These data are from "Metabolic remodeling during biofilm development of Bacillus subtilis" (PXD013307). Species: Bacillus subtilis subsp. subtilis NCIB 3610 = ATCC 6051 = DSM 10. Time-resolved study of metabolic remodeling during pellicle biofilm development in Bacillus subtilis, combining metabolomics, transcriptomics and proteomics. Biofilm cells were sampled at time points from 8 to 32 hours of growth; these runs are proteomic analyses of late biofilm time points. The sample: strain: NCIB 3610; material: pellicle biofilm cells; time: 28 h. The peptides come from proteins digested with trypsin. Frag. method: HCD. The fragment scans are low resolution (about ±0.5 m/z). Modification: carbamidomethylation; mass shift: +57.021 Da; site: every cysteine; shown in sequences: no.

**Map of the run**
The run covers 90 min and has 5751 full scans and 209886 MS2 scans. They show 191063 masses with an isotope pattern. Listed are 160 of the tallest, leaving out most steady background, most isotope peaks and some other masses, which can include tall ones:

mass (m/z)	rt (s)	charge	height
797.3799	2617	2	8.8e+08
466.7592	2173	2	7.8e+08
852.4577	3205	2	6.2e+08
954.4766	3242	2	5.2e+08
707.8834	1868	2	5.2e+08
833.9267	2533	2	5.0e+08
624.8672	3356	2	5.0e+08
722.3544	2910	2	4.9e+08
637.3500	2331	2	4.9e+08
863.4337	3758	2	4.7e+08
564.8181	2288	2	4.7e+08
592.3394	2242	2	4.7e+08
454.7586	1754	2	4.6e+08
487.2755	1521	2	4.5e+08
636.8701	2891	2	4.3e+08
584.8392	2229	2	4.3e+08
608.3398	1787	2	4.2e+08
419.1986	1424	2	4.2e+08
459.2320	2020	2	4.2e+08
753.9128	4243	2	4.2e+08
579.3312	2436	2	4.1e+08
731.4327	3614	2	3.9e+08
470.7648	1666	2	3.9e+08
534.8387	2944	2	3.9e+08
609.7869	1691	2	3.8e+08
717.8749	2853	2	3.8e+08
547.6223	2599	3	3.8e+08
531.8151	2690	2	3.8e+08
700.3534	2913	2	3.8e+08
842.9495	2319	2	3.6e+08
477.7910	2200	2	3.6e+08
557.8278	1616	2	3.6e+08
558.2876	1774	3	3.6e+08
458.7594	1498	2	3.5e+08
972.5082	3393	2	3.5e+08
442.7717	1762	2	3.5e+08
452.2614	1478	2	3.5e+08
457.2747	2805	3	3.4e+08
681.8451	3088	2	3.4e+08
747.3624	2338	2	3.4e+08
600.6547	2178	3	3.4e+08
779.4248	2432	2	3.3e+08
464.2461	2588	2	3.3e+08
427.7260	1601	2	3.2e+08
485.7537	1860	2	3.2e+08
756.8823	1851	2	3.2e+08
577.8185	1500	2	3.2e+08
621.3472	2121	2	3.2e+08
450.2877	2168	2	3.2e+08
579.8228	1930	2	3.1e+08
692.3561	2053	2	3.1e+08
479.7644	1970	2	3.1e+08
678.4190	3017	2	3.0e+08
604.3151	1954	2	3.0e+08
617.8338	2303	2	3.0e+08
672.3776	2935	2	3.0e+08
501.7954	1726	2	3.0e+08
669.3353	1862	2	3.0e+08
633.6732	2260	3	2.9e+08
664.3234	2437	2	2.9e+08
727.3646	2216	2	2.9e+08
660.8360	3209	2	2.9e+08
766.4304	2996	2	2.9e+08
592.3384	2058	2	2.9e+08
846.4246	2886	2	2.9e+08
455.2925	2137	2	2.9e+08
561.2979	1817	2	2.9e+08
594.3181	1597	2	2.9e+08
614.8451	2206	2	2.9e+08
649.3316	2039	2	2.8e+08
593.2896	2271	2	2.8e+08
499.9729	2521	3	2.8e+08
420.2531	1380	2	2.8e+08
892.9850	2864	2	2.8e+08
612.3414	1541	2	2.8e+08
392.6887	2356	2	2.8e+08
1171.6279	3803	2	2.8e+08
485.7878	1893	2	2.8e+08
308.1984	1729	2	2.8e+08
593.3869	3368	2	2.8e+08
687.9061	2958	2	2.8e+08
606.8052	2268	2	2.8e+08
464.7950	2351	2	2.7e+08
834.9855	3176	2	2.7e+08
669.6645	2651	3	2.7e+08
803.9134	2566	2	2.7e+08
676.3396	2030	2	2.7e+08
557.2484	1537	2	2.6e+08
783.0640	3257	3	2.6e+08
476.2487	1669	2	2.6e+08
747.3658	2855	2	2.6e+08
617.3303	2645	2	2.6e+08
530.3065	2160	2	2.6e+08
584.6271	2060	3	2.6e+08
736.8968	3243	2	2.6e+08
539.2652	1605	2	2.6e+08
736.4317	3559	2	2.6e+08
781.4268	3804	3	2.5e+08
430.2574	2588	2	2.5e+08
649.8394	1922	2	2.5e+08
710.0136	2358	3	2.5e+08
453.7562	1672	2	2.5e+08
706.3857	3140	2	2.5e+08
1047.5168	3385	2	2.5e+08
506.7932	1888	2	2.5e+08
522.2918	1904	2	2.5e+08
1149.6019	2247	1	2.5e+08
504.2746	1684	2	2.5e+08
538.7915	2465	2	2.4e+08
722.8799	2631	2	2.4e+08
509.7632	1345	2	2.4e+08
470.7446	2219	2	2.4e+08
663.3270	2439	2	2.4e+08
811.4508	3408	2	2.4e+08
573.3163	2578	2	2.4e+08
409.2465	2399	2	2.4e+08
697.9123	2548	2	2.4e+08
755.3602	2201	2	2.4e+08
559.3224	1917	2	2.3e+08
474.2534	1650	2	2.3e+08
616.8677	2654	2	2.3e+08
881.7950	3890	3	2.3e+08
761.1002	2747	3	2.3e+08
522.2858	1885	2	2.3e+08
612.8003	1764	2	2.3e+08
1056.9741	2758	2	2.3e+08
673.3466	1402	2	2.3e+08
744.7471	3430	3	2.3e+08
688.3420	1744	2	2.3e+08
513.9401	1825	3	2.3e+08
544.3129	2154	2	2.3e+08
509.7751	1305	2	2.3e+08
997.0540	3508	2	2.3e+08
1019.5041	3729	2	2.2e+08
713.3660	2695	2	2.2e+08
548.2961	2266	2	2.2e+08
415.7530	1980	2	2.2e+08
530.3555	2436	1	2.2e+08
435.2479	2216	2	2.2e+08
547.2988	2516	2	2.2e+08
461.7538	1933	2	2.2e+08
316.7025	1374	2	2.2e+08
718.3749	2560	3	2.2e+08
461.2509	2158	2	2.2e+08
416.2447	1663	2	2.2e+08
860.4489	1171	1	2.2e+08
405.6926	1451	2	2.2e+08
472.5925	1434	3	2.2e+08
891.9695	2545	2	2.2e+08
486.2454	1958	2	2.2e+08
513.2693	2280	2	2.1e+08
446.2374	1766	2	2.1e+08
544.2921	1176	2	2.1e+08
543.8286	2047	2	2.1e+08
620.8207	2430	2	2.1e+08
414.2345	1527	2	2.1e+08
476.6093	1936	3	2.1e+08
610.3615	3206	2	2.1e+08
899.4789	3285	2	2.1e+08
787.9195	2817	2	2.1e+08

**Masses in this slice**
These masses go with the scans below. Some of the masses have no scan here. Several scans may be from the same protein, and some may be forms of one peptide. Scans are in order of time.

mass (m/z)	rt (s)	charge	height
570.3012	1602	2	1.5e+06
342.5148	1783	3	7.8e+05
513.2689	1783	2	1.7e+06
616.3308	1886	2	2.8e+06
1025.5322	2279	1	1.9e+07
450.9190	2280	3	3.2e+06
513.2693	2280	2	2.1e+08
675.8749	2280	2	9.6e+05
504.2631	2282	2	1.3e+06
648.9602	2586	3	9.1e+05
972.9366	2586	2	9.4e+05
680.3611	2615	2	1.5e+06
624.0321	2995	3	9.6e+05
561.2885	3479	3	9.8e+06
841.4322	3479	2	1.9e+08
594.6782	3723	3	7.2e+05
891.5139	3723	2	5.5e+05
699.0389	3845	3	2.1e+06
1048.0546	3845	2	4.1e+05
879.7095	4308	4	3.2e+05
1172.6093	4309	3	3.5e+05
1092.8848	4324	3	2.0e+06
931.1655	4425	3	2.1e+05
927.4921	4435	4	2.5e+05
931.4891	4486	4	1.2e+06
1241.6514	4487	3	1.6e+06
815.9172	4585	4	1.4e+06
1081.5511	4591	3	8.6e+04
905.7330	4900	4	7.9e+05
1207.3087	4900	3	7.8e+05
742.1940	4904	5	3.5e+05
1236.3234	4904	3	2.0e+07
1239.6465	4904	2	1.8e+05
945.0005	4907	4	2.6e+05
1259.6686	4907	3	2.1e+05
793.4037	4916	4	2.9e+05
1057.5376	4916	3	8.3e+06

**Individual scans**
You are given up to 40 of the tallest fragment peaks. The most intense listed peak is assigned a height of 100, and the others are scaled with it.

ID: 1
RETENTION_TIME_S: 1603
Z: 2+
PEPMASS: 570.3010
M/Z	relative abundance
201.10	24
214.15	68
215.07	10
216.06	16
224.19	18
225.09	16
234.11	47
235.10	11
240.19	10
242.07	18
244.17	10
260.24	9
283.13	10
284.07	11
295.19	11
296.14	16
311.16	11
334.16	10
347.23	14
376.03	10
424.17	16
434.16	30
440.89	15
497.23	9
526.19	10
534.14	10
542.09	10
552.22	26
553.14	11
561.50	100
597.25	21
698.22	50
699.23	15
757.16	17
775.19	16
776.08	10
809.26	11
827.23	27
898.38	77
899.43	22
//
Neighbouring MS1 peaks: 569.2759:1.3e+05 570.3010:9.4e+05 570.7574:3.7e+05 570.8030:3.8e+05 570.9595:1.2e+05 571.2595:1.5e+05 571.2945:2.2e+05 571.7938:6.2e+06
Peptide: QIAETYSISK
Chance of being right: 0.99
Competing matches: none found
Identified fragments: a2 at 214.15; y2-H2O at 216.06; y2 at 234.11; b2 at 242.07; b3-H2O at 295.19; b3-NH3 at 296.14; y3 at 347.23; b4-H2O at 424.17; y4 at 434.16; b5-NH3 at 526.19; p-H2O²⁺ at 561.50; y5 at 597.25; y6 at 698.22; y6+i at 699.23; b7-H2O at 775.19; b7-H2O+i at 776.08; y7 at 827.23; y8 at 898.38; y8+i at 899.43

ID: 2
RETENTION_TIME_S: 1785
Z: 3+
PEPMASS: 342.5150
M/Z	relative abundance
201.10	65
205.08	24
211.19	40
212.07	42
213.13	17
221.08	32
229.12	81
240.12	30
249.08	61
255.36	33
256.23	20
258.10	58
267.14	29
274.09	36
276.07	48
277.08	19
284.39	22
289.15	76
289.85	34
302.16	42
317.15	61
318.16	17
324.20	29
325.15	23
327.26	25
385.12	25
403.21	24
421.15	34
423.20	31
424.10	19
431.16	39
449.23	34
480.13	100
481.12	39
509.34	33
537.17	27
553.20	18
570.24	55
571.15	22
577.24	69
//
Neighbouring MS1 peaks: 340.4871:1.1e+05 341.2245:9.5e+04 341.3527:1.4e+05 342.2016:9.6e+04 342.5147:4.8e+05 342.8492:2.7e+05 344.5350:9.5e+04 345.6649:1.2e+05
Peptide: FTSIPGFEK
Chance of being right: 0.99
Competing matches: none found
Identified fragments: a2 at 221.08; b2 at 249.08; b5²⁺ at 274.09; y2 at 276.07; y5²⁺ at 289.15; b6²⁺ at 302.16; y3 at 423.20; b4 at 449.23; y4 at 480.13; y4+i at 481.12; y5 at 577.24

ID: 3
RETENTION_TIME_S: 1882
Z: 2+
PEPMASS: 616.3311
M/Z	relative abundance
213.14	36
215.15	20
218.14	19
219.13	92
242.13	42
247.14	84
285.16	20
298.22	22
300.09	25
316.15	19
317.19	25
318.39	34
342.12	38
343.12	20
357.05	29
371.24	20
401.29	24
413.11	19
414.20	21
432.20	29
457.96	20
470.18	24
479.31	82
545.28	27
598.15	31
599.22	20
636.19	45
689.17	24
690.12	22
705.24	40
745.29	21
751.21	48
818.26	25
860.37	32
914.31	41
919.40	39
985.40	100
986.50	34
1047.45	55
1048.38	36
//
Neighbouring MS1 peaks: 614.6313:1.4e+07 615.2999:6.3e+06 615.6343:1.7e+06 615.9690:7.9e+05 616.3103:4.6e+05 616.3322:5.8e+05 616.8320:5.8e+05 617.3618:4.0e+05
Peptide: unassigned

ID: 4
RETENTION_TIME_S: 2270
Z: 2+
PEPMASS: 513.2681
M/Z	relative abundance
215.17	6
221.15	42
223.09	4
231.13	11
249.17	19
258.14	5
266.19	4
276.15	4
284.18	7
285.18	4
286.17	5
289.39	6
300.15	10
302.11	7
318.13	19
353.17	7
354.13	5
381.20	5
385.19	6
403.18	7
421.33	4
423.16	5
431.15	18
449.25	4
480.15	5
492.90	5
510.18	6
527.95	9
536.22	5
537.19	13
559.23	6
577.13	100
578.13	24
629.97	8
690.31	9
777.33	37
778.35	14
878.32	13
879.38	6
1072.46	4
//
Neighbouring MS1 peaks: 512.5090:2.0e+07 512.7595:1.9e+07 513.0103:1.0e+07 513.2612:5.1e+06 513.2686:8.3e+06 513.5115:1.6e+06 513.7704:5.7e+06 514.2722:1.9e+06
Same neutral mass as scan 2, in a different charge state, but 8 min later. Shared peaks include scan 2's b2, b4, y2, y3, y4 and y5.
Peptide: FTSIPGFEK
Chance of being right: 0.99
Competing matches: none found
Identified fragments: a2 at 221.15; b2-H2O at 231.13; b2 at 249.17; y2-H2O at 258.14; y2 at 276.15; b3-H2O at 318.13; y3 at 423.16; b4-H2O at 431.15; b4 at 449.25; y4 at 480.15; y5-H2O at 559.23; y5 at 577.13; y5+i at 578.13; y6 at 690.31; y7 at 777.33; y7+i at 778.35; y8 at 878.32; b8 at 879.38

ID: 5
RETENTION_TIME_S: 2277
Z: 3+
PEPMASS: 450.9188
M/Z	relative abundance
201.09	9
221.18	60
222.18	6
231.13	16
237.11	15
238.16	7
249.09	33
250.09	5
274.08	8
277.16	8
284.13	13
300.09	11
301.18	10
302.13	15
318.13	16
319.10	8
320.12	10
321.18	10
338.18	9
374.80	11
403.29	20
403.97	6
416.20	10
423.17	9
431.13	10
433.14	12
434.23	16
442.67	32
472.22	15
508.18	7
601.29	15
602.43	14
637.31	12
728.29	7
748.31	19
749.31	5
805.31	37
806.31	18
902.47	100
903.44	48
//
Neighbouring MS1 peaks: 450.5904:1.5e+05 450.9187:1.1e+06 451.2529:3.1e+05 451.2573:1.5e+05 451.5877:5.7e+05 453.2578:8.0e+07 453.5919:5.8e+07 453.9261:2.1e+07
Against scan 2, the neutral mass is about 325.21 Da heavier. Recurring here: scan 2's b2 and b6²⁺. Shifted by that mass: scan 2's y2 to 601.29 (y4 here), y3 to 748.31 (y5 here), y4 to 805.31 (y6 here), y5 to 902.47 (y7 here).
Peptide: FTSIPGFEK(but)VR
Chance of being right: 0.85
Competing matches: something unlisted, probability 0.15
Identified fragments: a2 at 221.18; b2-H2O at 231.13; b2 at 249.09; y2 at 274.08; b6²⁺ at 302.13; b3-H2O at 318.13; y5²⁺ at 374.80; y6²⁺ at 403.29; b4-H2O or b8-H2O²⁺ at 431.13; y7-H2O²⁺ at 442.67; y3 at 472.22; y8²⁺ at 508.18; y4 at 601.29; y5 at 748.31; y5+i at 749.31; y6 at 805.31; y6+i at 806.31; y7 at 902.47; y7+i at 903.44

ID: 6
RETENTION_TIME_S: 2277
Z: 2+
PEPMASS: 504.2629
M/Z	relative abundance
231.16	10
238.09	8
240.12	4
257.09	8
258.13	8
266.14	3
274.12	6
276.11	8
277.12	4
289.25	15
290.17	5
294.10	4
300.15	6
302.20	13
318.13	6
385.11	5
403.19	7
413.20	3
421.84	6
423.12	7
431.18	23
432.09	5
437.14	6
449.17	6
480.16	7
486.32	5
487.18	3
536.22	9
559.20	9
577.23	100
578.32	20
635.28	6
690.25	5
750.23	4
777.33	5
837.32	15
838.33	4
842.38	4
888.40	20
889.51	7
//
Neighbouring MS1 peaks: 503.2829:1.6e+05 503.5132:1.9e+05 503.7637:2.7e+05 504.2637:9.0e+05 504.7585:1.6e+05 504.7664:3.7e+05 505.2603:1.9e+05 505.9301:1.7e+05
Relative to scan 4, the neutral mass is about 18.01 Da lighter. Recurring here: scan 4's y2, y3, y4, y5, y6 and y7. Moved by the same mass: that scan's b2 to 231.16, b4 to 431.18.
Peptide: FT(-h2o)SIPGFEK
Chance of being right: 0.85
Competing matches: something unlisted, probability 0.15
Identified fragments: b2 at 231.16; y2-H2O at 258.13; y2 at 276.11; y5²⁺ at 289.25; b3-H2O at 300.15; b3 at 318.13; a4 at 403.19; b4-H2O at 413.20; y3 at 423.12; b4 at 431.18; b4+i at 432.09; y4 at 480.16; y5-H2O at 559.20; y5 at 577.23; y5+i at 578.32; y6 at 690.25; y7 at 777.33; y8-H2O at 842.38

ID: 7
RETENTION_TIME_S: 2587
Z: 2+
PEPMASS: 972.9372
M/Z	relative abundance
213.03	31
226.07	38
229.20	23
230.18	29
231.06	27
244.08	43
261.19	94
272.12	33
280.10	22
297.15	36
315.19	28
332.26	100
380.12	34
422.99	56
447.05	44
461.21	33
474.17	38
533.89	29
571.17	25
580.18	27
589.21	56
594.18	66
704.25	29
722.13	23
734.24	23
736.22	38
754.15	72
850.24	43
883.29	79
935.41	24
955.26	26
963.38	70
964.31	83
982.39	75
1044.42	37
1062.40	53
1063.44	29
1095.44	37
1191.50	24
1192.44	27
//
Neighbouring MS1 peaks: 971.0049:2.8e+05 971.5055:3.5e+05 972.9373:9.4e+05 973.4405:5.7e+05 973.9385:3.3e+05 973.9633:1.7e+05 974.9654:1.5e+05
Peptide: KTEDDFNIVECFDANK
Chance of being right: 0.99
Competing matches: none found
Identified fragments: b2-NH3 at 213.03; b2 at 230.18; y2 at 261.19; y3-NH3 at 315.19; y3 at 332.26; y4 at 447.05; b4 at 474.17; b5-H2O at 571.17; b5 at 589.21; y5 at 594.18; b6 at 736.22; y6 at 754.15; b7 at 850.24; y7 at 883.29; a8 at 935.41; b8 at 963.38; y8 at 982.39; b9-H2O at 1044.42; b9 at 1062.40; b9+i at 1063.44; y9 at 1095.44; b10 at 1191.50; y10-NH3 at 1192.44

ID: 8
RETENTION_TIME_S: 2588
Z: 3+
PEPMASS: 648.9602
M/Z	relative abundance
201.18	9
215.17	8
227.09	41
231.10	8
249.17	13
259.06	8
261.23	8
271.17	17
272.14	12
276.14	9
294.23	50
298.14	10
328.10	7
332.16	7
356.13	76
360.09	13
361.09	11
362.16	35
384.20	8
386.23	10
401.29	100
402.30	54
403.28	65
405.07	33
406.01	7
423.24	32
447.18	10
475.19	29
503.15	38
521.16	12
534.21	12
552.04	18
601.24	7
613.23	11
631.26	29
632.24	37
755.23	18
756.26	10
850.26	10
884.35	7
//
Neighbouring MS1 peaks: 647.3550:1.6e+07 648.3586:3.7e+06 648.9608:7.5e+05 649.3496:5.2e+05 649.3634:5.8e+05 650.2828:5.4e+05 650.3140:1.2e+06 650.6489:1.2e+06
The same neutral mass as scan 7, at another charge and at about the same time. Recurring here: that scan's b7, y2, y3 and y4.
Peptide: KTEDDFNIVECFDANK
Chance of being right: 0.90
Competing matches: none found
Identified fragments: y2 at 261.23; y3 at 332.16; y4 at 447.18; b7 at 850.26

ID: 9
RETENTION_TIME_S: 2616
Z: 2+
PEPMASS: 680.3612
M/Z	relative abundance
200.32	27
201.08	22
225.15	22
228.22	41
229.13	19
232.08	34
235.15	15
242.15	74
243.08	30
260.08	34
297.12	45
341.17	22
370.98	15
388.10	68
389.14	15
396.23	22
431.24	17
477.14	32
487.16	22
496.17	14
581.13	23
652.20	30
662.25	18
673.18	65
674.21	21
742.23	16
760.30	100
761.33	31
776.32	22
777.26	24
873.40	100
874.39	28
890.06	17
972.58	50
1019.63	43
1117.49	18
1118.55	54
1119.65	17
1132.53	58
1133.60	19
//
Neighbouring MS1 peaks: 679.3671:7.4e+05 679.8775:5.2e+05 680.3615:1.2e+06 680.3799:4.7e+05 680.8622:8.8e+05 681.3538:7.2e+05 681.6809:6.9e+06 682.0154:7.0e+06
Peptide: NLCVISPVCGLK
Chance of being right: 0.99
Competing matches: none found
Identified fragments: b2 at 228.22; y2-H2O at 242.15; y2 at 260.08; b3-NH3 at 370.98; b3 at 388.10; b3+i at 389.14; y4 at 477.14; b4 at 487.16; y6 at 673.18; y6+i at 674.21; y7-H2O at 742.23; y7 at 760.30; y7+i at 761.33; y8 at 873.40; y8+i at 874.39; y9 at 972.58; y10 at 1132.53; y10+i at 1133.60

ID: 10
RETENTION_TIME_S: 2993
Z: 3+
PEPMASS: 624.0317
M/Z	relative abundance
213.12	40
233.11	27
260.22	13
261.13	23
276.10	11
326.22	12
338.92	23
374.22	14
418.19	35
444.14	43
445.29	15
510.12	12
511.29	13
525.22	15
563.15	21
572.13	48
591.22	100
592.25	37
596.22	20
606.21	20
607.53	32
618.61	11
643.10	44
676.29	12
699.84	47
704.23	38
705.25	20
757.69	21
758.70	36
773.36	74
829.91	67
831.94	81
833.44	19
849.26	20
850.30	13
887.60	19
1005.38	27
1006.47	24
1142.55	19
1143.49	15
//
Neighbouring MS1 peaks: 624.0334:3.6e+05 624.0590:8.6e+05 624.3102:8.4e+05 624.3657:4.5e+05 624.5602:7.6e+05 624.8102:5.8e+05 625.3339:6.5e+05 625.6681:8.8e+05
Peptide: VLIFLAAERPGELSNIK
Chance of being right: 0.99
Competing matches: none found
Identified fragments: b2 at 213.12; y2 at 260.22; b3 at 326.22; y9³⁺ at 338.92; y3 at 374.22; y10²⁺ at 572.13; y16³⁺ at 591.22; y11²⁺ at 607.53; y12²⁺ at 643.10; y13²⁺ at 699.84; y14²⁺ at 773.36; y15²⁺ at 829.91; y10 at 1142.55; y10+i at 1143.49

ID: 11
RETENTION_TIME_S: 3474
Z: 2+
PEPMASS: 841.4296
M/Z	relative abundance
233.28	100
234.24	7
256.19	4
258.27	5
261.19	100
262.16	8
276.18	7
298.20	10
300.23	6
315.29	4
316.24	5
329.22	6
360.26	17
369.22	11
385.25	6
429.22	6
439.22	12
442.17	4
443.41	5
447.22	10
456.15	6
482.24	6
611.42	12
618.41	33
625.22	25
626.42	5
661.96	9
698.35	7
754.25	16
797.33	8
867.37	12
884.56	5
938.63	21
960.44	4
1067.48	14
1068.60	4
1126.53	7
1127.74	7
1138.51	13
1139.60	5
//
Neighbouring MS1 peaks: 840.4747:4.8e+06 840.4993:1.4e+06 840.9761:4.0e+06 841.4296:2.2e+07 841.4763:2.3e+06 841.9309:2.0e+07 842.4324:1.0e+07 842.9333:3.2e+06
Peptide: FLVSPAEALEWYEK
Chance of being right: 0.99
Competing matches: none found
Identified fragments: a2 at 233.28; y2-H2O at 258.27; b2 at 261.19; y2 at 276.18; b3 at 360.26; b4-H2O at 429.22; y3 at 439.22; b4 at 447.22; y10²⁺ at 618.41; y4 at 625.22; y4+i at 626.42; y11²⁺ at 661.96; y5 at 754.25; b8-H2O at 797.33; y6 at 867.37; y7 at 938.63; y8 at 1067.48; y8+i at 1068.60; y9 at 1138.51; y9+i at 1139.60

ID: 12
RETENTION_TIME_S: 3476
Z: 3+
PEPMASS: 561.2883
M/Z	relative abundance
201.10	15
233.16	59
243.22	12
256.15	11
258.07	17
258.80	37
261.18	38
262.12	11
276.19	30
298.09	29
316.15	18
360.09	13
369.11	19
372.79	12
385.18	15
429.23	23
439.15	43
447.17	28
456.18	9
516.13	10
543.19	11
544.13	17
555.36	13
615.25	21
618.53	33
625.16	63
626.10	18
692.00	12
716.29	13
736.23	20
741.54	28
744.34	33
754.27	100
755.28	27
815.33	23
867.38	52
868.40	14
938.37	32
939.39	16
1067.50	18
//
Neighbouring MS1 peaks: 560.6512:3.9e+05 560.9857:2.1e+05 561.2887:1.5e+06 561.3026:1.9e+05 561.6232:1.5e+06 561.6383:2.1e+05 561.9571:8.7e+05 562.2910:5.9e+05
Same neutral mass as scan 11, at another charge and at about the same time. Recurring here: that scan's y2, y3, y4, y5, y6, y7, y8 and y10²⁺.
Peptide: FLVSPAEALEWYEK
Chance of being right: 0.99
Competing matches: none found
Identified fragments: a2 at 233.16; y2-H2O at 258.07; b2 at 261.18; y2 at 276.19; b3 at 360.09; b7²⁺ at 372.79; b4-H2O at 429.23; y3 at 439.15; b4 at 447.17; b5 at 544.13; p-H2O³⁺ at 555.36; b6 at 615.25; y10²⁺ at 618.53; y4 at 625.16; y4+i at 626.10; y5-H2O at 736.23; b7 at 744.34; y5 at 754.27; y5+i at 755.28; b8 at 815.33; y6 at 867.38; y6+i at 868.40; y7 at 938.37; y7+i at 939.39; y8 at 1067.50

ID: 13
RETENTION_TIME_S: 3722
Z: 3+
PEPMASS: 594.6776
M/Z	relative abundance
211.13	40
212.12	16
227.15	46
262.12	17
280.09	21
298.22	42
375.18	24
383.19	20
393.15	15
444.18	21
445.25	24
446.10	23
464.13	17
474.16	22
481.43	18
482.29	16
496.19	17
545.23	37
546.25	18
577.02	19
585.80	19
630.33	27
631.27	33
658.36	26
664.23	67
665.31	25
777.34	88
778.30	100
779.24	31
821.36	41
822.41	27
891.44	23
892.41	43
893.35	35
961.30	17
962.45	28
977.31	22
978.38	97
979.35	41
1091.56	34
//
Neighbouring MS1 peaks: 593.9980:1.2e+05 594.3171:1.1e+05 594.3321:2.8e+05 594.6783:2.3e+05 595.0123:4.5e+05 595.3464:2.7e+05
Peptide: HVLNEALLAYLAVLDK
Chance of being right: 0.99
Competing matches: none found
Identified fragments: y2 at 262.12; y3 at 375.18; b4 at 464.13; y4 at 474.16; b9²⁺ at 481.43; y5 at 545.23; y5+i at 546.25; y6 at 658.36; b6 at 664.23; b6+i at 665.31; b7 at 777.34; y7 at 821.36; y7+i at 822.41; y8 at 892.41

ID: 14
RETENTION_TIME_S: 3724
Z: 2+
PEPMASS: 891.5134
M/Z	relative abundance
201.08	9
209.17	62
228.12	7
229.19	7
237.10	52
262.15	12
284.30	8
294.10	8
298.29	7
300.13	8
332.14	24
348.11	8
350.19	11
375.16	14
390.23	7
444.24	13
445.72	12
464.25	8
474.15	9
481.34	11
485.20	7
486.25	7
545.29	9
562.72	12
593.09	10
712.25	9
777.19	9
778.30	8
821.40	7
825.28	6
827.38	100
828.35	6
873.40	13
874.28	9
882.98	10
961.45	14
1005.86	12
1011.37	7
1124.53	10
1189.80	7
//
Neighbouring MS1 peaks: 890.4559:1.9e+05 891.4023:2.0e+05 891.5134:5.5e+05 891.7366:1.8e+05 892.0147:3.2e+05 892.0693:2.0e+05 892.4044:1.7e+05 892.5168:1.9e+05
The same neutral mass as scan 13, in a different charge state and at about the same time. Shared peaks include that scan's b4, b9²⁺, y2, y3, y4, y5 and y7.
Peptide: HVLNEALLAYLAVLDK
Chance of being right: 0.99
Competing matches: none found
Identified fragments: a2 at 209.17; b2 at 237.10; y2 at 262.15; b3-H2O at 332.14; b3 at 350.19; y3 at 375.16; b8²⁺ at 445.72; b4 at 464.25; y4 at 474.15; b9²⁺ at 481.34; y5 at 545.29; b10²⁺ at 562.72; y7 at 821.40; b8-NH3 at 873.40; b8-NH3+i at 874.28; b9 at 961.45; b10 at 1124.53; y11 at 1189.80

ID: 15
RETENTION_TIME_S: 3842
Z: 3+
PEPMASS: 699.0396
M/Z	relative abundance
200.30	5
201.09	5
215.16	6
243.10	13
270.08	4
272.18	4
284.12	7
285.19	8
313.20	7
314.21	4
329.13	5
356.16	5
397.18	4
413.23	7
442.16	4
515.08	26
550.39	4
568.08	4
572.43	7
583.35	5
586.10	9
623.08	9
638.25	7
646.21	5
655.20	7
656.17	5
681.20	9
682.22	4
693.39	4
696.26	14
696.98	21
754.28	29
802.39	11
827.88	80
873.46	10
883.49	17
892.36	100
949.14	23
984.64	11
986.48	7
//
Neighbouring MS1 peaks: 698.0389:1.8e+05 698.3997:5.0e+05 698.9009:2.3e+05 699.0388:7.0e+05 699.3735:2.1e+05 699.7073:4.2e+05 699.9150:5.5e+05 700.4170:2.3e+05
Peptide: GAALEFDFTDLFIPQVRR
Chance of being right: 0.99
Competing matches: none found
Identified fragments: a4 at 285.19; y3-NH3 at 413.23; b5 at 442.16; y8²⁺ at 515.08; y9²⁺ at 572.43; y10²⁺ at 623.08; y11²⁺ at 696.26; y12²⁺ at 754.28; y13²⁺ at 827.88; y14²⁺ at 892.36

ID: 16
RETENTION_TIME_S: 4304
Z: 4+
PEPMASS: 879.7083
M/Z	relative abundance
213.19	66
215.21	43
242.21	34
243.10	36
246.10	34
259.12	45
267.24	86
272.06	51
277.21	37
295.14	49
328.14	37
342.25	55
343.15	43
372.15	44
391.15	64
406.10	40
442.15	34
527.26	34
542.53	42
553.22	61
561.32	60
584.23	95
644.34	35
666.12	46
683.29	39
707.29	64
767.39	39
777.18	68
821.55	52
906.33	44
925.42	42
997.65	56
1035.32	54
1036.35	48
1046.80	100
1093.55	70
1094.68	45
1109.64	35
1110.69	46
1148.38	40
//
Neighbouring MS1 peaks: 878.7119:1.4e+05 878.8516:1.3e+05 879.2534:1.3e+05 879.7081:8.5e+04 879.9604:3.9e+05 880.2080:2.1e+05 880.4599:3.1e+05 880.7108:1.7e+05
Peptide: VRTLENVLAIYNNPVMVVGDAVIEESEGITDR
Chance of being right: 0.90
Competing matches: none found
Identified fragments: y3 at 391.15; y5 at 561.32; y7 at 777.18; y8 at 906.33; b8 at 925.42; y9 at 1035.32; b10 at 1109.64; y10 at 1148.38

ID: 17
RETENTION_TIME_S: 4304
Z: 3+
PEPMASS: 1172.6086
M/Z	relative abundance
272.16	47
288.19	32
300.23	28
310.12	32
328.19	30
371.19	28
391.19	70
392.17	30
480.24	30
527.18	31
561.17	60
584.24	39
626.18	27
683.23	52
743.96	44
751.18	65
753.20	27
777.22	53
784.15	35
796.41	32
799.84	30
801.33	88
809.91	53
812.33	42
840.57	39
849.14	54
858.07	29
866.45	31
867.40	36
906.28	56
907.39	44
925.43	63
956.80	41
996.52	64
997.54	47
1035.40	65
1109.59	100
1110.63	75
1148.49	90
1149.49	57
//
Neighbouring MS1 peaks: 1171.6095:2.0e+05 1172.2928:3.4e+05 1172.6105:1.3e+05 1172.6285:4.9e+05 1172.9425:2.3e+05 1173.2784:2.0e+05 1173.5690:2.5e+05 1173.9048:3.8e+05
Same neutral mass as scan 16, in a different charge state and at about the same time. The peaks in common include scan 16's b8, b10, y3, y5, y7, y8, y9 and y10.
Peptide: VRTLENVLAIYNNPVMVVGDAVIEESEGITDR
Chance of being right: 0.90
Competing matches: none found
Identified fragments: b5²⁺ at 300.23; y3 at 391.19; y5 at 561.17; y7 at 777.22; b14²⁺ at 799.84; b7 at 812.33; b15²⁺ at 849.14; y8 at 906.28; b8 at 925.43; b9 at 996.52; b9+i at 997.54; y9 at 1035.40; b10 at 1109.59; b10+i at 1110.63; y10 at 1148.49; y10+i at 1149.49

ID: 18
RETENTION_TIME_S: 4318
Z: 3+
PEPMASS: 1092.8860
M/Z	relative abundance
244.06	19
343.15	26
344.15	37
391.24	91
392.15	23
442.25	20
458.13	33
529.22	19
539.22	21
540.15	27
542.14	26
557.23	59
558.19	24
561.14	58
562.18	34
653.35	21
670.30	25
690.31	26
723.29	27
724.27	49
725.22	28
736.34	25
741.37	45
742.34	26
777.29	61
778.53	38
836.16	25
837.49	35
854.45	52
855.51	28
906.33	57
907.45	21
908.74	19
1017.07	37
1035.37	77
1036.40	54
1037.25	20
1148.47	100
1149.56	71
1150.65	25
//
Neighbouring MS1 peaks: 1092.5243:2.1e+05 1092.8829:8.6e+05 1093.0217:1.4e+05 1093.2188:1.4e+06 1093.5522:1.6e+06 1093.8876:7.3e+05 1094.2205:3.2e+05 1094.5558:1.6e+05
Against scan 17, the neutral mass is about 239.17 Da lighter. Recurring here: that scan's y3, y5, y7, y8, y9 and y10.
Peptide: TLENVLAIYNNPVM(ox)VVGDAVIEESEGITDR
Chance of being right: 0.90
Competing matches: none found
Identified fragments: b3 at 344.15; y3 at 391.24; y3+i at 392.15; b4 at 458.13; a5 at 529.22; b5-H2O at 539.22; b5-NH3 at 540.15; b5 at 557.23; b5+i at 558.19; y5 at 561.14; b6-NH3 at 653.35; b6 at 670.30; y6 at 690.31; b7-H2O at 723.29; b7 at 741.37; b7+i at 742.34; y7 at 777.29; b8 at 854.45; b8+i at 855.51; y8 at 906.33; y8+i at 907.45; y9 at 1035.37; y9+i at 1036.40; y10 at 1148.47; y10+i at 1149.56

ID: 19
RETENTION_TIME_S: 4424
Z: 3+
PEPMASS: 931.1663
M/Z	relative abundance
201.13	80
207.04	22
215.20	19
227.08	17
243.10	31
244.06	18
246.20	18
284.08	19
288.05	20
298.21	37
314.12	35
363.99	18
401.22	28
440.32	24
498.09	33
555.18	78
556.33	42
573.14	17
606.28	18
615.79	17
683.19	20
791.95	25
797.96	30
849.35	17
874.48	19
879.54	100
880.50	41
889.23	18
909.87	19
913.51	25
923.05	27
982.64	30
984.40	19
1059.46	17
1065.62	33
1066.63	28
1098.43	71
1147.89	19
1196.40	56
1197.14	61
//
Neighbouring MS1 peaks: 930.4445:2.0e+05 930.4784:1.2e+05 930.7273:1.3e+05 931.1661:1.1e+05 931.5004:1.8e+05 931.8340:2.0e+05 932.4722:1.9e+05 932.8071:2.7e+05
Peptide: SIISPVTMSEFLEEYWPVKPLVAR
Chance of being right: 0.90
Competing matches: none found
Identified fragments: b2 at 201.13; y2 at 246.20; b3 at 314.12; b4 at 401.22; y4-H2O or y8²⁺ at 440.32; b5 at 498.09; y5 at 555.18; y6 at 683.19; y20³⁺ at 797.96; y14²⁺ at 874.48; y8 at 879.54; y8+i at 880.50; y9 at 1065.62; y9+i at 1066.63; y18²⁺ at 1098.43; y19²⁺ at 1147.89; y20²⁺ at 1196.40

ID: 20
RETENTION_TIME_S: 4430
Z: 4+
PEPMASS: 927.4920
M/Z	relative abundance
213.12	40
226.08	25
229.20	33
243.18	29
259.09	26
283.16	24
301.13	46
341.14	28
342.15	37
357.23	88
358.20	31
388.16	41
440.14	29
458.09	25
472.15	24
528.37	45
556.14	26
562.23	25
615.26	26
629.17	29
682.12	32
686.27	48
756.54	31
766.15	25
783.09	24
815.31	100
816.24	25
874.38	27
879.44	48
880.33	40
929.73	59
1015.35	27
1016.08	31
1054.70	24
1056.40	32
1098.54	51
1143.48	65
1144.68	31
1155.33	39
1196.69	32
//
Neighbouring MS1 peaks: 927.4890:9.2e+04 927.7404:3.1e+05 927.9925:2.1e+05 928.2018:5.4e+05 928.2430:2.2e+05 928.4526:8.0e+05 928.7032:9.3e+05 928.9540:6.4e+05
Peptide: SAVTESVLESIISPVTMSEFLEEYWPVKPLVAR
Chance of being right: 0.45
Competing matches: something unlisted, probability 0.55
Identified fragments: b4-H2O at 341.14; y8²⁺ or y4-H2O at 440.14; y4 at 458.09; y10²⁺ or b12²⁺ at 615.26; y14²⁺ at 874.38; y8 at 879.44; b20²⁺ at 1054.70; y18²⁺ or b11-H2O at 1098.54

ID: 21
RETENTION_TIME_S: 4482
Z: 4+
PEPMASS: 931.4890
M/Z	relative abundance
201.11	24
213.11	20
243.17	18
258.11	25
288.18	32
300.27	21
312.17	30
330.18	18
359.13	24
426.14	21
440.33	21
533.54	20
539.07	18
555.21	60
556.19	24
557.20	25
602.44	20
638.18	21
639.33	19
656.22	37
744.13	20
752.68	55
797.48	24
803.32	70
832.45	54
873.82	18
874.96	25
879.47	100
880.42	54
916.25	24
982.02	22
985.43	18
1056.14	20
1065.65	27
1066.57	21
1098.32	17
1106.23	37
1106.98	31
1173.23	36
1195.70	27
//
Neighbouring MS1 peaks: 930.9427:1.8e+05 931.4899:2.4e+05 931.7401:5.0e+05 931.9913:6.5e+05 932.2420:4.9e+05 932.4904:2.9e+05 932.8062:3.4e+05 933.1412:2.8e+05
Compared with scan 19, this peptide measures about 931.45 Da heavier. The peaks in common include that scan's y5, y8 and y9.
Peptide: SAVTESVLESIISPVTM(ox)SEFLEEYWPVKPLVAR
Chance of being right: 0.90
Competing matches: none found
Identified fragments: b3 at 258.11; b6²⁺ at 288.18; b4 at 359.13; y8²⁺ or y4-H2O at 440.33; y9²⁺ at 533.54; y5 at 555.21; y5+i at 556.19; b6-H2O at 557.20; b7-H2O at 656.22; y12²⁺ at 744.13; y20³⁺ at 803.32; y21³⁺ at 832.45; y14²⁺ at 873.82; y8 at 879.47; y8+i at 880.42; b9 at 916.25; y16²⁺ at 982.02; b10-H2O at 985.43; y9 at 1065.65; y9+i at 1066.57; y18²⁺ at 1106.23

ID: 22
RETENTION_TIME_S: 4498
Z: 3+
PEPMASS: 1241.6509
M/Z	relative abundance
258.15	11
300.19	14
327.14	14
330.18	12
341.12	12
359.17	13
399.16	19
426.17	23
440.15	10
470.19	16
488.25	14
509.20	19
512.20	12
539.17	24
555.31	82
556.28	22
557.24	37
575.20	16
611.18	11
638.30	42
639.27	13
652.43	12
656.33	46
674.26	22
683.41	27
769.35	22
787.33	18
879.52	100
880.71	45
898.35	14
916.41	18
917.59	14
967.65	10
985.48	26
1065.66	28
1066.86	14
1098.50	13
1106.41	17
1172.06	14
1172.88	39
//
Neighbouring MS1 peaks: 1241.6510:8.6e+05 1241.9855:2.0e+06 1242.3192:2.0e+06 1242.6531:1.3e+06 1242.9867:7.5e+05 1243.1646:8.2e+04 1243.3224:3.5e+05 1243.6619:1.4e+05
Same neutral mass as scan 21, at another charge and at about the same time. Shared peaks include scan 21's b3, b4, b9, y5, y8, y9 and y18²⁺.
Peptide: SAVTESVLESIISPVTM(ox)SEFLEEYWPVKPLVAR
Chance of being right: 0.90
Competing matches: none found
Identified fragments: b3 at 258.15; y3-H2O at 327.14; b4-H2O at 341.12; b4 at 359.17; b5-H2O at 470.19; b5 at 488.25; y5 at 555.31; y5+i at 556.28; b6-H2O at 557.24; b6 at 575.20; b7-H2O at 656.33; b7 at 674.26; y6 at 683.41; b8-H2O at 769.35; b8 at 787.33; y8 at 879.52; y8+i at 880.71; b9-H2O at 898.35; b9 at 916.41; b10-H2O at 985.48; y9 at 1065.66; b11-H2O at 1098.50; y18²⁺ at 1106.41

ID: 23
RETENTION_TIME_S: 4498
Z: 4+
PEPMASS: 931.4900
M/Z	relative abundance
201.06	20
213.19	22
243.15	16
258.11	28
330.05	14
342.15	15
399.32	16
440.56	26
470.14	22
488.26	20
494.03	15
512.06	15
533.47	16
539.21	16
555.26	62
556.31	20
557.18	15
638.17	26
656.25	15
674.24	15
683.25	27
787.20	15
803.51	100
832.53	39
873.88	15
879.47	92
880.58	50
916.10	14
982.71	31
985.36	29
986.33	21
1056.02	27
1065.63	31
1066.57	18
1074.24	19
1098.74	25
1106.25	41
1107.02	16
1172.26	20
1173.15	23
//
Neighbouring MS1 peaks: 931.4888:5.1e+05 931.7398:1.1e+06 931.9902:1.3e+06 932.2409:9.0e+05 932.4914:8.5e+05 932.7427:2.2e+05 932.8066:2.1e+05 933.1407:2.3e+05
The same neutral mass as scan 22, at another charge and at about the same time. Recurring here: scan 22's b3, b5, b7, y5, y8, y9 and y18²⁺.
Peptide: SAVTESVLESIISPVTM(ox)SEFLEEYWPVKPLVAR
Chance of being right: 0.90
Competing matches: none found
Identified fragments: b3 at 258.11; y6²⁺ or b4-NH3 at 342.15; b5-H2O at 470.14; b5 at 488.26; y9²⁺ at 533.47; y5 at 555.26; y5+i at 556.31; b7-H2O at 656.25; b7 at 674.24; y20³⁺ at 803.51; y14²⁺ at 873.88; y8 at 879.47; y8+i at 880.58; b10-H2O at 985.36; b10-H2O+i at 986.33; y17²⁺ at 1056.02; y9 at 1065.63; y9+i at 1066.57; y18²⁺ at 1106.25

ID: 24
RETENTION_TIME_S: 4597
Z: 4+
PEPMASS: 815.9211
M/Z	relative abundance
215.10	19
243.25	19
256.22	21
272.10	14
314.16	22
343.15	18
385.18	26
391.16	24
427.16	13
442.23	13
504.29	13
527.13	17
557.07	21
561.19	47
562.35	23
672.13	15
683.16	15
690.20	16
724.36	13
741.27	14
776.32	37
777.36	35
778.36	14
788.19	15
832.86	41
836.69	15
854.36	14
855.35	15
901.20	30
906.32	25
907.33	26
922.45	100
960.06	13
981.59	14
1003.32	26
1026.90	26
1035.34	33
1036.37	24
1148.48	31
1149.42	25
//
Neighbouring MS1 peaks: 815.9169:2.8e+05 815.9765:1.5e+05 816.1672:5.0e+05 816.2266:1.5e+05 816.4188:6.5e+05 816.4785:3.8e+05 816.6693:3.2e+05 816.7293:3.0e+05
Relative to scan 18, the neutral mass is about 15.98 Da lighter. Recurring here: that scan's b7, b8, y3, y5, y6, y8, y9 and y10.
Peptide: TLENVLAIYNNPVMVVGDAVIEESEGITDR
Chance of being right: 0.90
Competing matches: none found
Identified fragments: b2 at 215.10; y2-H2O or y5-H2O²⁺ at 272.10; y3 at 391.16; y4 at 504.29; b5 at 557.07; y5 at 561.19; y5+i at 562.35; y6 at 690.20; b7-NH3 at 724.36; b7 at 741.27; b8 at 854.36; y8 at 906.32; y18²⁺ at 960.06; y9 at 1035.34; y9+i at 1036.37; y10 at 1148.48; y10+i at 1149.42

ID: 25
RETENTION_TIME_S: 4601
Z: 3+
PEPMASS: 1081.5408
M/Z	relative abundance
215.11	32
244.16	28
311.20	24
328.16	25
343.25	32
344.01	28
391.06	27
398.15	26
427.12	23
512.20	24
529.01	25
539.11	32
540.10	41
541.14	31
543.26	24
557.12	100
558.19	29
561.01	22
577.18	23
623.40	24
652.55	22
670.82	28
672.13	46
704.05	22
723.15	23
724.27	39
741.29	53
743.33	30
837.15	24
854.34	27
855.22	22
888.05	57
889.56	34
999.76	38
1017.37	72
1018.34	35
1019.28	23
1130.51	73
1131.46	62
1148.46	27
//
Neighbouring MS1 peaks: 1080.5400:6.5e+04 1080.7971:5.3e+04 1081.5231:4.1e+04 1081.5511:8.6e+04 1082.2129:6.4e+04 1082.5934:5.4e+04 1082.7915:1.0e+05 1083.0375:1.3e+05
Peptide: TLENVLAIYNNPVMVVGDAVIEESE(-h2o)GITDR
Chance of being right: 0.10
Competing matches: TLENVLAIYNNPVMVVGDAVIEESEGIT(-h2o)DR, probability 0.10; TLENVLAIYNNPVMVVGDAVIEESEGITD(-h2o)R, probability 0.05; something unlisted, probability 0.75
Identified fragments (top candidate): b2 at 215.11; y3 at 391.06; b5-H2O at 539.11; b5-NH3 at 540.10; b5 at 557.12; b5+i at 558.19; y5 at 561.01; b11²⁺ at 623.40; y6 at 672.13; b7-NH3 at 724.27; b7 at 741.29; b8 at 854.34; y19²⁺ at 999.76; b9 or y9 at 1017.37; y10 at 1130.51

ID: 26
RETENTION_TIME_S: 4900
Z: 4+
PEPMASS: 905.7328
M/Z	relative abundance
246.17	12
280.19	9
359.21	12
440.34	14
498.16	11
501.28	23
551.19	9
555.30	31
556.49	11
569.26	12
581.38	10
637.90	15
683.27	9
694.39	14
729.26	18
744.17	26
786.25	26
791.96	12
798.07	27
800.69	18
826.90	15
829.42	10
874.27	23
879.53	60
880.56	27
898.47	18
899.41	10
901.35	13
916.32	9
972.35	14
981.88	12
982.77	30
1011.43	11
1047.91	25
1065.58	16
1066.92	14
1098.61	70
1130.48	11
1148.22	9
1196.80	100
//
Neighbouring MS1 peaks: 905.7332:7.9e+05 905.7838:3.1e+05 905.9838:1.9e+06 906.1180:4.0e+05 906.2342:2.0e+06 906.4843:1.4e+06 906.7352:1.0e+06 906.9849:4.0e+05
Relative to scan 19, the neutral mass is about 828.43 Da heavier. The peaks in common include that scan's y2, y5, y6, y8, y9 and y14²⁺.
Peptide: AVTESVLESIISPVTMSEFLEEYWPVKPLVAR
Chance of being right: 0.90
Competing matches: none found
Identified fragments: y2 at 246.17; y4-H2O or y8²⁺ at 440.34; y5 at 555.30; y5+i at 556.49; b6-H2O at 569.26; y6 at 683.27; y12²⁺ at 744.17; y13²⁺ at 800.69; y21³⁺ at 826.90; b8 or b16²⁺ at 829.42; y14²⁺ at 874.27; y8 at 879.53; y8+i at 880.56; b9-H2O at 898.47; b9-H2O+i at 899.41; p-H2O⁴⁺ at 901.35; b9 at 916.32; y16²⁺ at 981.88; b10-H2O or b19²⁺ at 1011.43; y17²⁺ at 1047.91; y9 at 1065.58; b22²⁺ at 1196.80

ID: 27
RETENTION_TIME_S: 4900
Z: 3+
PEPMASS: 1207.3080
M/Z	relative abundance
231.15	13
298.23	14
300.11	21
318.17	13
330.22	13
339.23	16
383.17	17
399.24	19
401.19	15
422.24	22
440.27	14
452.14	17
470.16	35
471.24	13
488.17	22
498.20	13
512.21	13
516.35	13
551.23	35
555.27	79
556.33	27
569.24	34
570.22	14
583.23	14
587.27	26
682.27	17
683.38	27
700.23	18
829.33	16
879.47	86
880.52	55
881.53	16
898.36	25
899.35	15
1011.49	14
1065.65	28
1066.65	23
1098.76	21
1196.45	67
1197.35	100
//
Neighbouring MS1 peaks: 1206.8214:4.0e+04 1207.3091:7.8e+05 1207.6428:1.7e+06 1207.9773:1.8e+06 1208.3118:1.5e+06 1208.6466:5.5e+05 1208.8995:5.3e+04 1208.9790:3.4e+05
Same neutral mass as scan 26, at another charge and at about the same time. Recurring here: scan 26's y5, y6, y8 and y9.
Peptide: AVTESVLESIISPVTMSEFLEEYWPVKPLVAR
Chance of being right: 0.90
Competing matches: none found
Identified fragments: b4 at 401.19; y4-H2O or y8²⁺ at 440.27; b5-H2O at 470.16; b5-H2O+i at 471.24; b5 at 488.17; y5 at 555.27; y5+i at 556.33; b6-H2O at 569.24; b6-H2O+i at 570.22; b6 at 587.27; b7-H2O at 682.27; y6 at 683.38; b7 at 700.23; b8 at 829.33; y8 at 879.47; y8+i at 880.52; b9-H2O at 898.36; b9-H2O+i at 899.35; b10-H2O or b19²⁺ at 1011.49; y9 at 1065.65; y9+i at 1066.65; b22²⁺ or y20²⁺ at 1196.45

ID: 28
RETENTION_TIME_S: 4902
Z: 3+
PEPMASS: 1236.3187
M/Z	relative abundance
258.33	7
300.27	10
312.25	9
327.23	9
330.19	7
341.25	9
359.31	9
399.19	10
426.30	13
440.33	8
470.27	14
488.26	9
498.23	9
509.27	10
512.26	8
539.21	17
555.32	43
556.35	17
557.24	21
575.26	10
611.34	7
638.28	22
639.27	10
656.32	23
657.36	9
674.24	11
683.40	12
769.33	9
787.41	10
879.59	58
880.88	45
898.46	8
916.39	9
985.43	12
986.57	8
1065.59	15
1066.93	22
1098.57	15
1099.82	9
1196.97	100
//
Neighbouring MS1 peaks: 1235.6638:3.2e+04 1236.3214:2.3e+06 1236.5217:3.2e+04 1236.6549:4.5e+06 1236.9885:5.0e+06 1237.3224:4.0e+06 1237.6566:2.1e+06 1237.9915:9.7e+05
Against scan 21, this peptide measures about 15.99 Da lighter. Shared peaks include scan 21's b9, y5, y8 and y9.
Peptide: SAVTESVLESIISPVTMSEFLEEYWPVKPLVAR
Chance of being right: 0.90
Competing matches: none found
Identified fragments: y3-H2O at 327.23; b5-H2O at 470.27; b5 at 488.26; y5 at 555.32; y5+i at 556.35; b6-H2O at 557.24; b6 at 575.26; b7-H2O at 656.32; b7-H2O+i at 657.36; b7 at 674.24; y6 at 683.40; b8-H2O at 769.33; b8 at 787.41; y8 at 879.59; b9-H2O at 898.46; b9 at 916.39; b10-H2O at 985.43; b10-H2O+i at 986.57; y9 at 1065.59

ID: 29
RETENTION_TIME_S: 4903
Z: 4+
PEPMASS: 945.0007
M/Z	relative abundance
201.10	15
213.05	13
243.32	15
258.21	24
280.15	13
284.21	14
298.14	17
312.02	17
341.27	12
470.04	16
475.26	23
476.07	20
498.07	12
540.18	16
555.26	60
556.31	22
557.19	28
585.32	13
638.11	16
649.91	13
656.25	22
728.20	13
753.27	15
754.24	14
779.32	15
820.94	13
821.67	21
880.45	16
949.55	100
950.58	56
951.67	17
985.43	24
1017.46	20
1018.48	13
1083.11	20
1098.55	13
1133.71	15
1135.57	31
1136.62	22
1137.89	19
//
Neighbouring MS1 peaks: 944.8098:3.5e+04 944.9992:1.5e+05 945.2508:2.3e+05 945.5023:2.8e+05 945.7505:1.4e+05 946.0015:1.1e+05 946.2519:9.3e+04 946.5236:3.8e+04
Peptide: SAVTESVLESIISPVTMSEFLEEYWPVK(but)PLVAR
Chance of being right: 0.40
Competing matches: something unlisted, probability 0.60
Identified fragments: b3 at 258.21; y8²⁺ at 475.26; y5 at 555.26; y5+i at 556.31; b6-H2O at 557.19; b7-H2O at 656.25; y6 at 753.27; y8 at 949.55; y8+i at 950.58; b10-H2O at 985.43; y16²⁺ at 1017.46; b11-H2O at 1098.55; y9 at 1135.57; y9+i at 1136.62

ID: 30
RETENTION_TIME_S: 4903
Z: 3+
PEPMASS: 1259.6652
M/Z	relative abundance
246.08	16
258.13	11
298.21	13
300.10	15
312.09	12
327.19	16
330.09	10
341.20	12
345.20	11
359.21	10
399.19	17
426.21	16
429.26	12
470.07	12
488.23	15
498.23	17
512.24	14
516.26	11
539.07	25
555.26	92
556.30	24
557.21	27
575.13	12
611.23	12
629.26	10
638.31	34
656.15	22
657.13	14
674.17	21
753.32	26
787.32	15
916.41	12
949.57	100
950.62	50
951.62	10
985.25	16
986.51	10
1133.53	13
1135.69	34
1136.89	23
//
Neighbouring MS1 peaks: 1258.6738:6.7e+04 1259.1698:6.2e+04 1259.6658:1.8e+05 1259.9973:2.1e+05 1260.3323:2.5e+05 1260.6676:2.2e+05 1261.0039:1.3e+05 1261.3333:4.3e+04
Peptide: SAVTESVLESIISPVTMSEFLEEYWPVK(but)PLVAR
Chance of being right: 0.40
Competing matches: something unlisted, probability 0.60
Identified fragments: y2 at 246.08; b3 at 258.13; y3-H2O at 327.19; b4-H2O at 341.20; y3 at 345.20; b4 at 359.21; b5-H2O at 470.07; b5 at 488.23; y5 at 555.26; y5+i at 556.30; b6-H2O at 557.21; b6 at 575.13; b7 at 674.17; y6 at 753.32; b8 at 787.32; b9 at 916.41; y8 at 949.57; y8+i at 950.62; y18²⁺ at 1133.53; y9 at 1135.69; y9+i at 1136.89

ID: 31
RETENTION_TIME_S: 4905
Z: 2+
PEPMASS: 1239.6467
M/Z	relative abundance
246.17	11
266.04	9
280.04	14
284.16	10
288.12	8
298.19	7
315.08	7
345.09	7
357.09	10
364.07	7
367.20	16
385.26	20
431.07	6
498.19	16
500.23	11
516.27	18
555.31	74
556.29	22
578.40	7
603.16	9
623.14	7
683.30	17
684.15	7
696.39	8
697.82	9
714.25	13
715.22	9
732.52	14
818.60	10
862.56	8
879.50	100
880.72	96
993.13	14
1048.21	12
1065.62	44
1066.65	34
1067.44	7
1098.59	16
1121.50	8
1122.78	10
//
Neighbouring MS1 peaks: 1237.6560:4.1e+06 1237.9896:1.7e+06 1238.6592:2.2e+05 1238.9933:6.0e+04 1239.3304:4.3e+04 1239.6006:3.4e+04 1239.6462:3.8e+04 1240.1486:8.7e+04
Against scan 19, the neutral mass is about 313.20 Da lighter. Shared peaks include that scan's y2, y5, y6 and y9.
Peptide: SPVTMSEFLEEYWPVKPLVAR
Chance of being right: 0.99
Competing matches: none found
Identified fragments: y2 at 246.17; b3-H2O at 266.04; b3 at 284.16; y3 at 345.09; a4 at 357.09; b4-H2O at 367.20; b4 at 385.26; b5-H2O at 498.19; b5 at 516.27; y5 at 555.31; y5+i at 556.29; b6 at 603.16; y6 at 683.30; y6+i at 684.15; b7-H2O at 714.25; b7 at 732.52; y8-NH3 at 862.56; y8 or b8 at 879.50; y9 at 1065.62; y9+i at 1066.65; b10 at 1121.50

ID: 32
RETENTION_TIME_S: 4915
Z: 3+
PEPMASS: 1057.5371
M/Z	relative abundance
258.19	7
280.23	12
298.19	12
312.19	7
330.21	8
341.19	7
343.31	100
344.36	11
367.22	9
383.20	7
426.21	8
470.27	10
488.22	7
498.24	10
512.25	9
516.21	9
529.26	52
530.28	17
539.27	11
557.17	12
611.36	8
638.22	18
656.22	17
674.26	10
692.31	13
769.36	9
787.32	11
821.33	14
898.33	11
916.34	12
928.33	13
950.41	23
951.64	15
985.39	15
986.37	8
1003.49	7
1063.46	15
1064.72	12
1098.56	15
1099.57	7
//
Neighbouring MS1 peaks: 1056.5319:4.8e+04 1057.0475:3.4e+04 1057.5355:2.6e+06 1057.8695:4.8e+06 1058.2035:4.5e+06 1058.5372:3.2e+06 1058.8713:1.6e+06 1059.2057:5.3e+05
Compared with scan 28, this peptide measures about 536.34 Da lighter. Shared peaks include that scan's b5, b7 and b8. Shifted by that mass: that scan's y8 to 343.31 (y3 here), y9 to 529.26 (y4 here).
Peptide: SAVTESVLESIISPVTMSEFLEEYWPVK
Chance of being right: 0.90
Competing matches: none found
Identified fragments: b3 at 258.19; b4-H2O at 341.19; y3 at 343.31; b5 at 488.22; y4-NH3 at 512.25; y4 at 529.26; y4+i at 530.28; b6-H2O at 557.17; b7-H2O at 656.22; b7 at 674.26; y5 at 692.31; b8-H2O at 769.36; b8 at 787.32; y6 at 821.33; b9-H2O at 898.33; b9 or b18²⁺ at 916.34; y15²⁺ at 928.33; y7 at 950.41; b10-H2O at 985.39; b10-H2O+i at 986.37; b10 at 1003.49; y8 at 1063.46; b11-H2O at 1098.56; b11-H2O+i at 1099.57

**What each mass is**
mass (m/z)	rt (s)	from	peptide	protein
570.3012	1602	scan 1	QIAETYSISK	nsrR
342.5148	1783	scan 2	FTSIPGFEK	yxbC
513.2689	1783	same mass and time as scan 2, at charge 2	FTSIPGFEK	yxbC
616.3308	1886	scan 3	unknown	-
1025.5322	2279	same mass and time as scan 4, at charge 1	FTSIPGFEK	yxbC
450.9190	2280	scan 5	FTSIPGFEK(but)VR	yxbC
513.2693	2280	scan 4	FTSIPGFEK	yxbC
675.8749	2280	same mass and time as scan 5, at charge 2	FTSIPGFEK(but)VR	yxbC
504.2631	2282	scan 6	FT(-h2o)SIPGFEK	yxbC
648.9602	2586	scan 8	KTEDDFNIVECFDANK	nsrR
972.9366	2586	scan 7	KTEDDFNIVECFDANK	nsrR
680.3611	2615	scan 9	NLCVISPVCGLK	nsrR
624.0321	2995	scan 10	VLIFLAAERPGELSNIK	nsrR
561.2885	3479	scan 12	FLVSPAEALEWYEK	yxbC
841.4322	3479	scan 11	FLVSPAEALEWYEK	yxbC
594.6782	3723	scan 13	HVLNEALLAYLAVLDK	nsrR
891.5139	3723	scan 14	HVLNEALLAYLAVLDK	nsrR
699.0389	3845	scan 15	GAALEFDFTDLFIPQVRR	yxbC
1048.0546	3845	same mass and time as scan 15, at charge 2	GAALEFDFTDLFIPQVRR	yxbC
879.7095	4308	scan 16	VRTLENVLAIYNNPVMVVGDAVIEESEGITDR	yxbC
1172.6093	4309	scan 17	VRTLENVLAIYNNPVMVVGDAVIEESEGITDR	yxbC
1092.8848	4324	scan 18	TLENVLAIYNNPVM(ox)VVGDAVIEESEGITDR	yxbC
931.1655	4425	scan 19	SIISPVTMSEFLEEYWPVKPLVAR	yxbC
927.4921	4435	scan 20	SAVTESVLESIISPVTMSEFLEEYWPVKPLVAR (only a guess)	yxbC, if the peptide is right
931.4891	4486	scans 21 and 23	SAVTESVLESIISPVTM(ox)SEFLEEYWPVKPLVAR	yxbC
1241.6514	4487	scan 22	SAVTESVLESIISPVTM(ox)SEFLEEYWPVKPLVAR	yxbC
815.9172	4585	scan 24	TLENVLAIYNNPVMVVGDAVIEESEGITDR	yxbC
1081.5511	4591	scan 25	TLENVLAIYNNPVMVVGDAVIEESE(-h2o)GITDR (only a guess)	yxbC, if the peptide is right
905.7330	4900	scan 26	AVTESVLESIISPVTMSEFLEEYWPVKPLVAR	yxbC
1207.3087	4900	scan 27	AVTESVLESIISPVTMSEFLEEYWPVKPLVAR	yxbC
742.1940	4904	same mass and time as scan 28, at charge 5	SAVTESVLESIISPVTMSEFLEEYWPVKPLVAR	yxbC
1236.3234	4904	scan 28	SAVTESVLESIISPVTMSEFLEEYWPVKPLVAR	yxbC
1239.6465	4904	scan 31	SPVTMSEFLEEYWPVKPLVAR	yxbC
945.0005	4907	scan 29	SAVTESVLESIISPVTMSEFLEEYWPVK(but)PLVAR (only a guess)	yxbC, if the peptide is right
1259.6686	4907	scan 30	SAVTESVLESIISPVTMSEFLEEYWPVK(but)PLVAR (only a guess)	yxbC, if the peptide is right
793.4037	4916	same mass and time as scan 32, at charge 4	SAVTESVLESIISPVTMSEFLEEYWPVK	yxbC
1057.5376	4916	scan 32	SAVTESVLESIISPVTMSEFLEEYWPVK	yxbC

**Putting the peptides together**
- Scans 1, 7, 8, 9, 10, 13 and 14: 5 peptides of HTH-type transcriptional regulator NsrR (nsrR, O07573). These scans cover residues 13-39 and 82-125 of its 146 residues.
- Scans 2, 4, 5, 6, 11, 12, 15, 16, 17, 18, 19, 21, 22, 23, 24, 26, 27, 28, 31 and 32: 11 peptides of Uncharacterized protein YxbC (yxbC, P46327). These scans cover residues 2-34 and 40-112 of its 330 residues. Scans 20, 25, 29 and 30 may belong here too.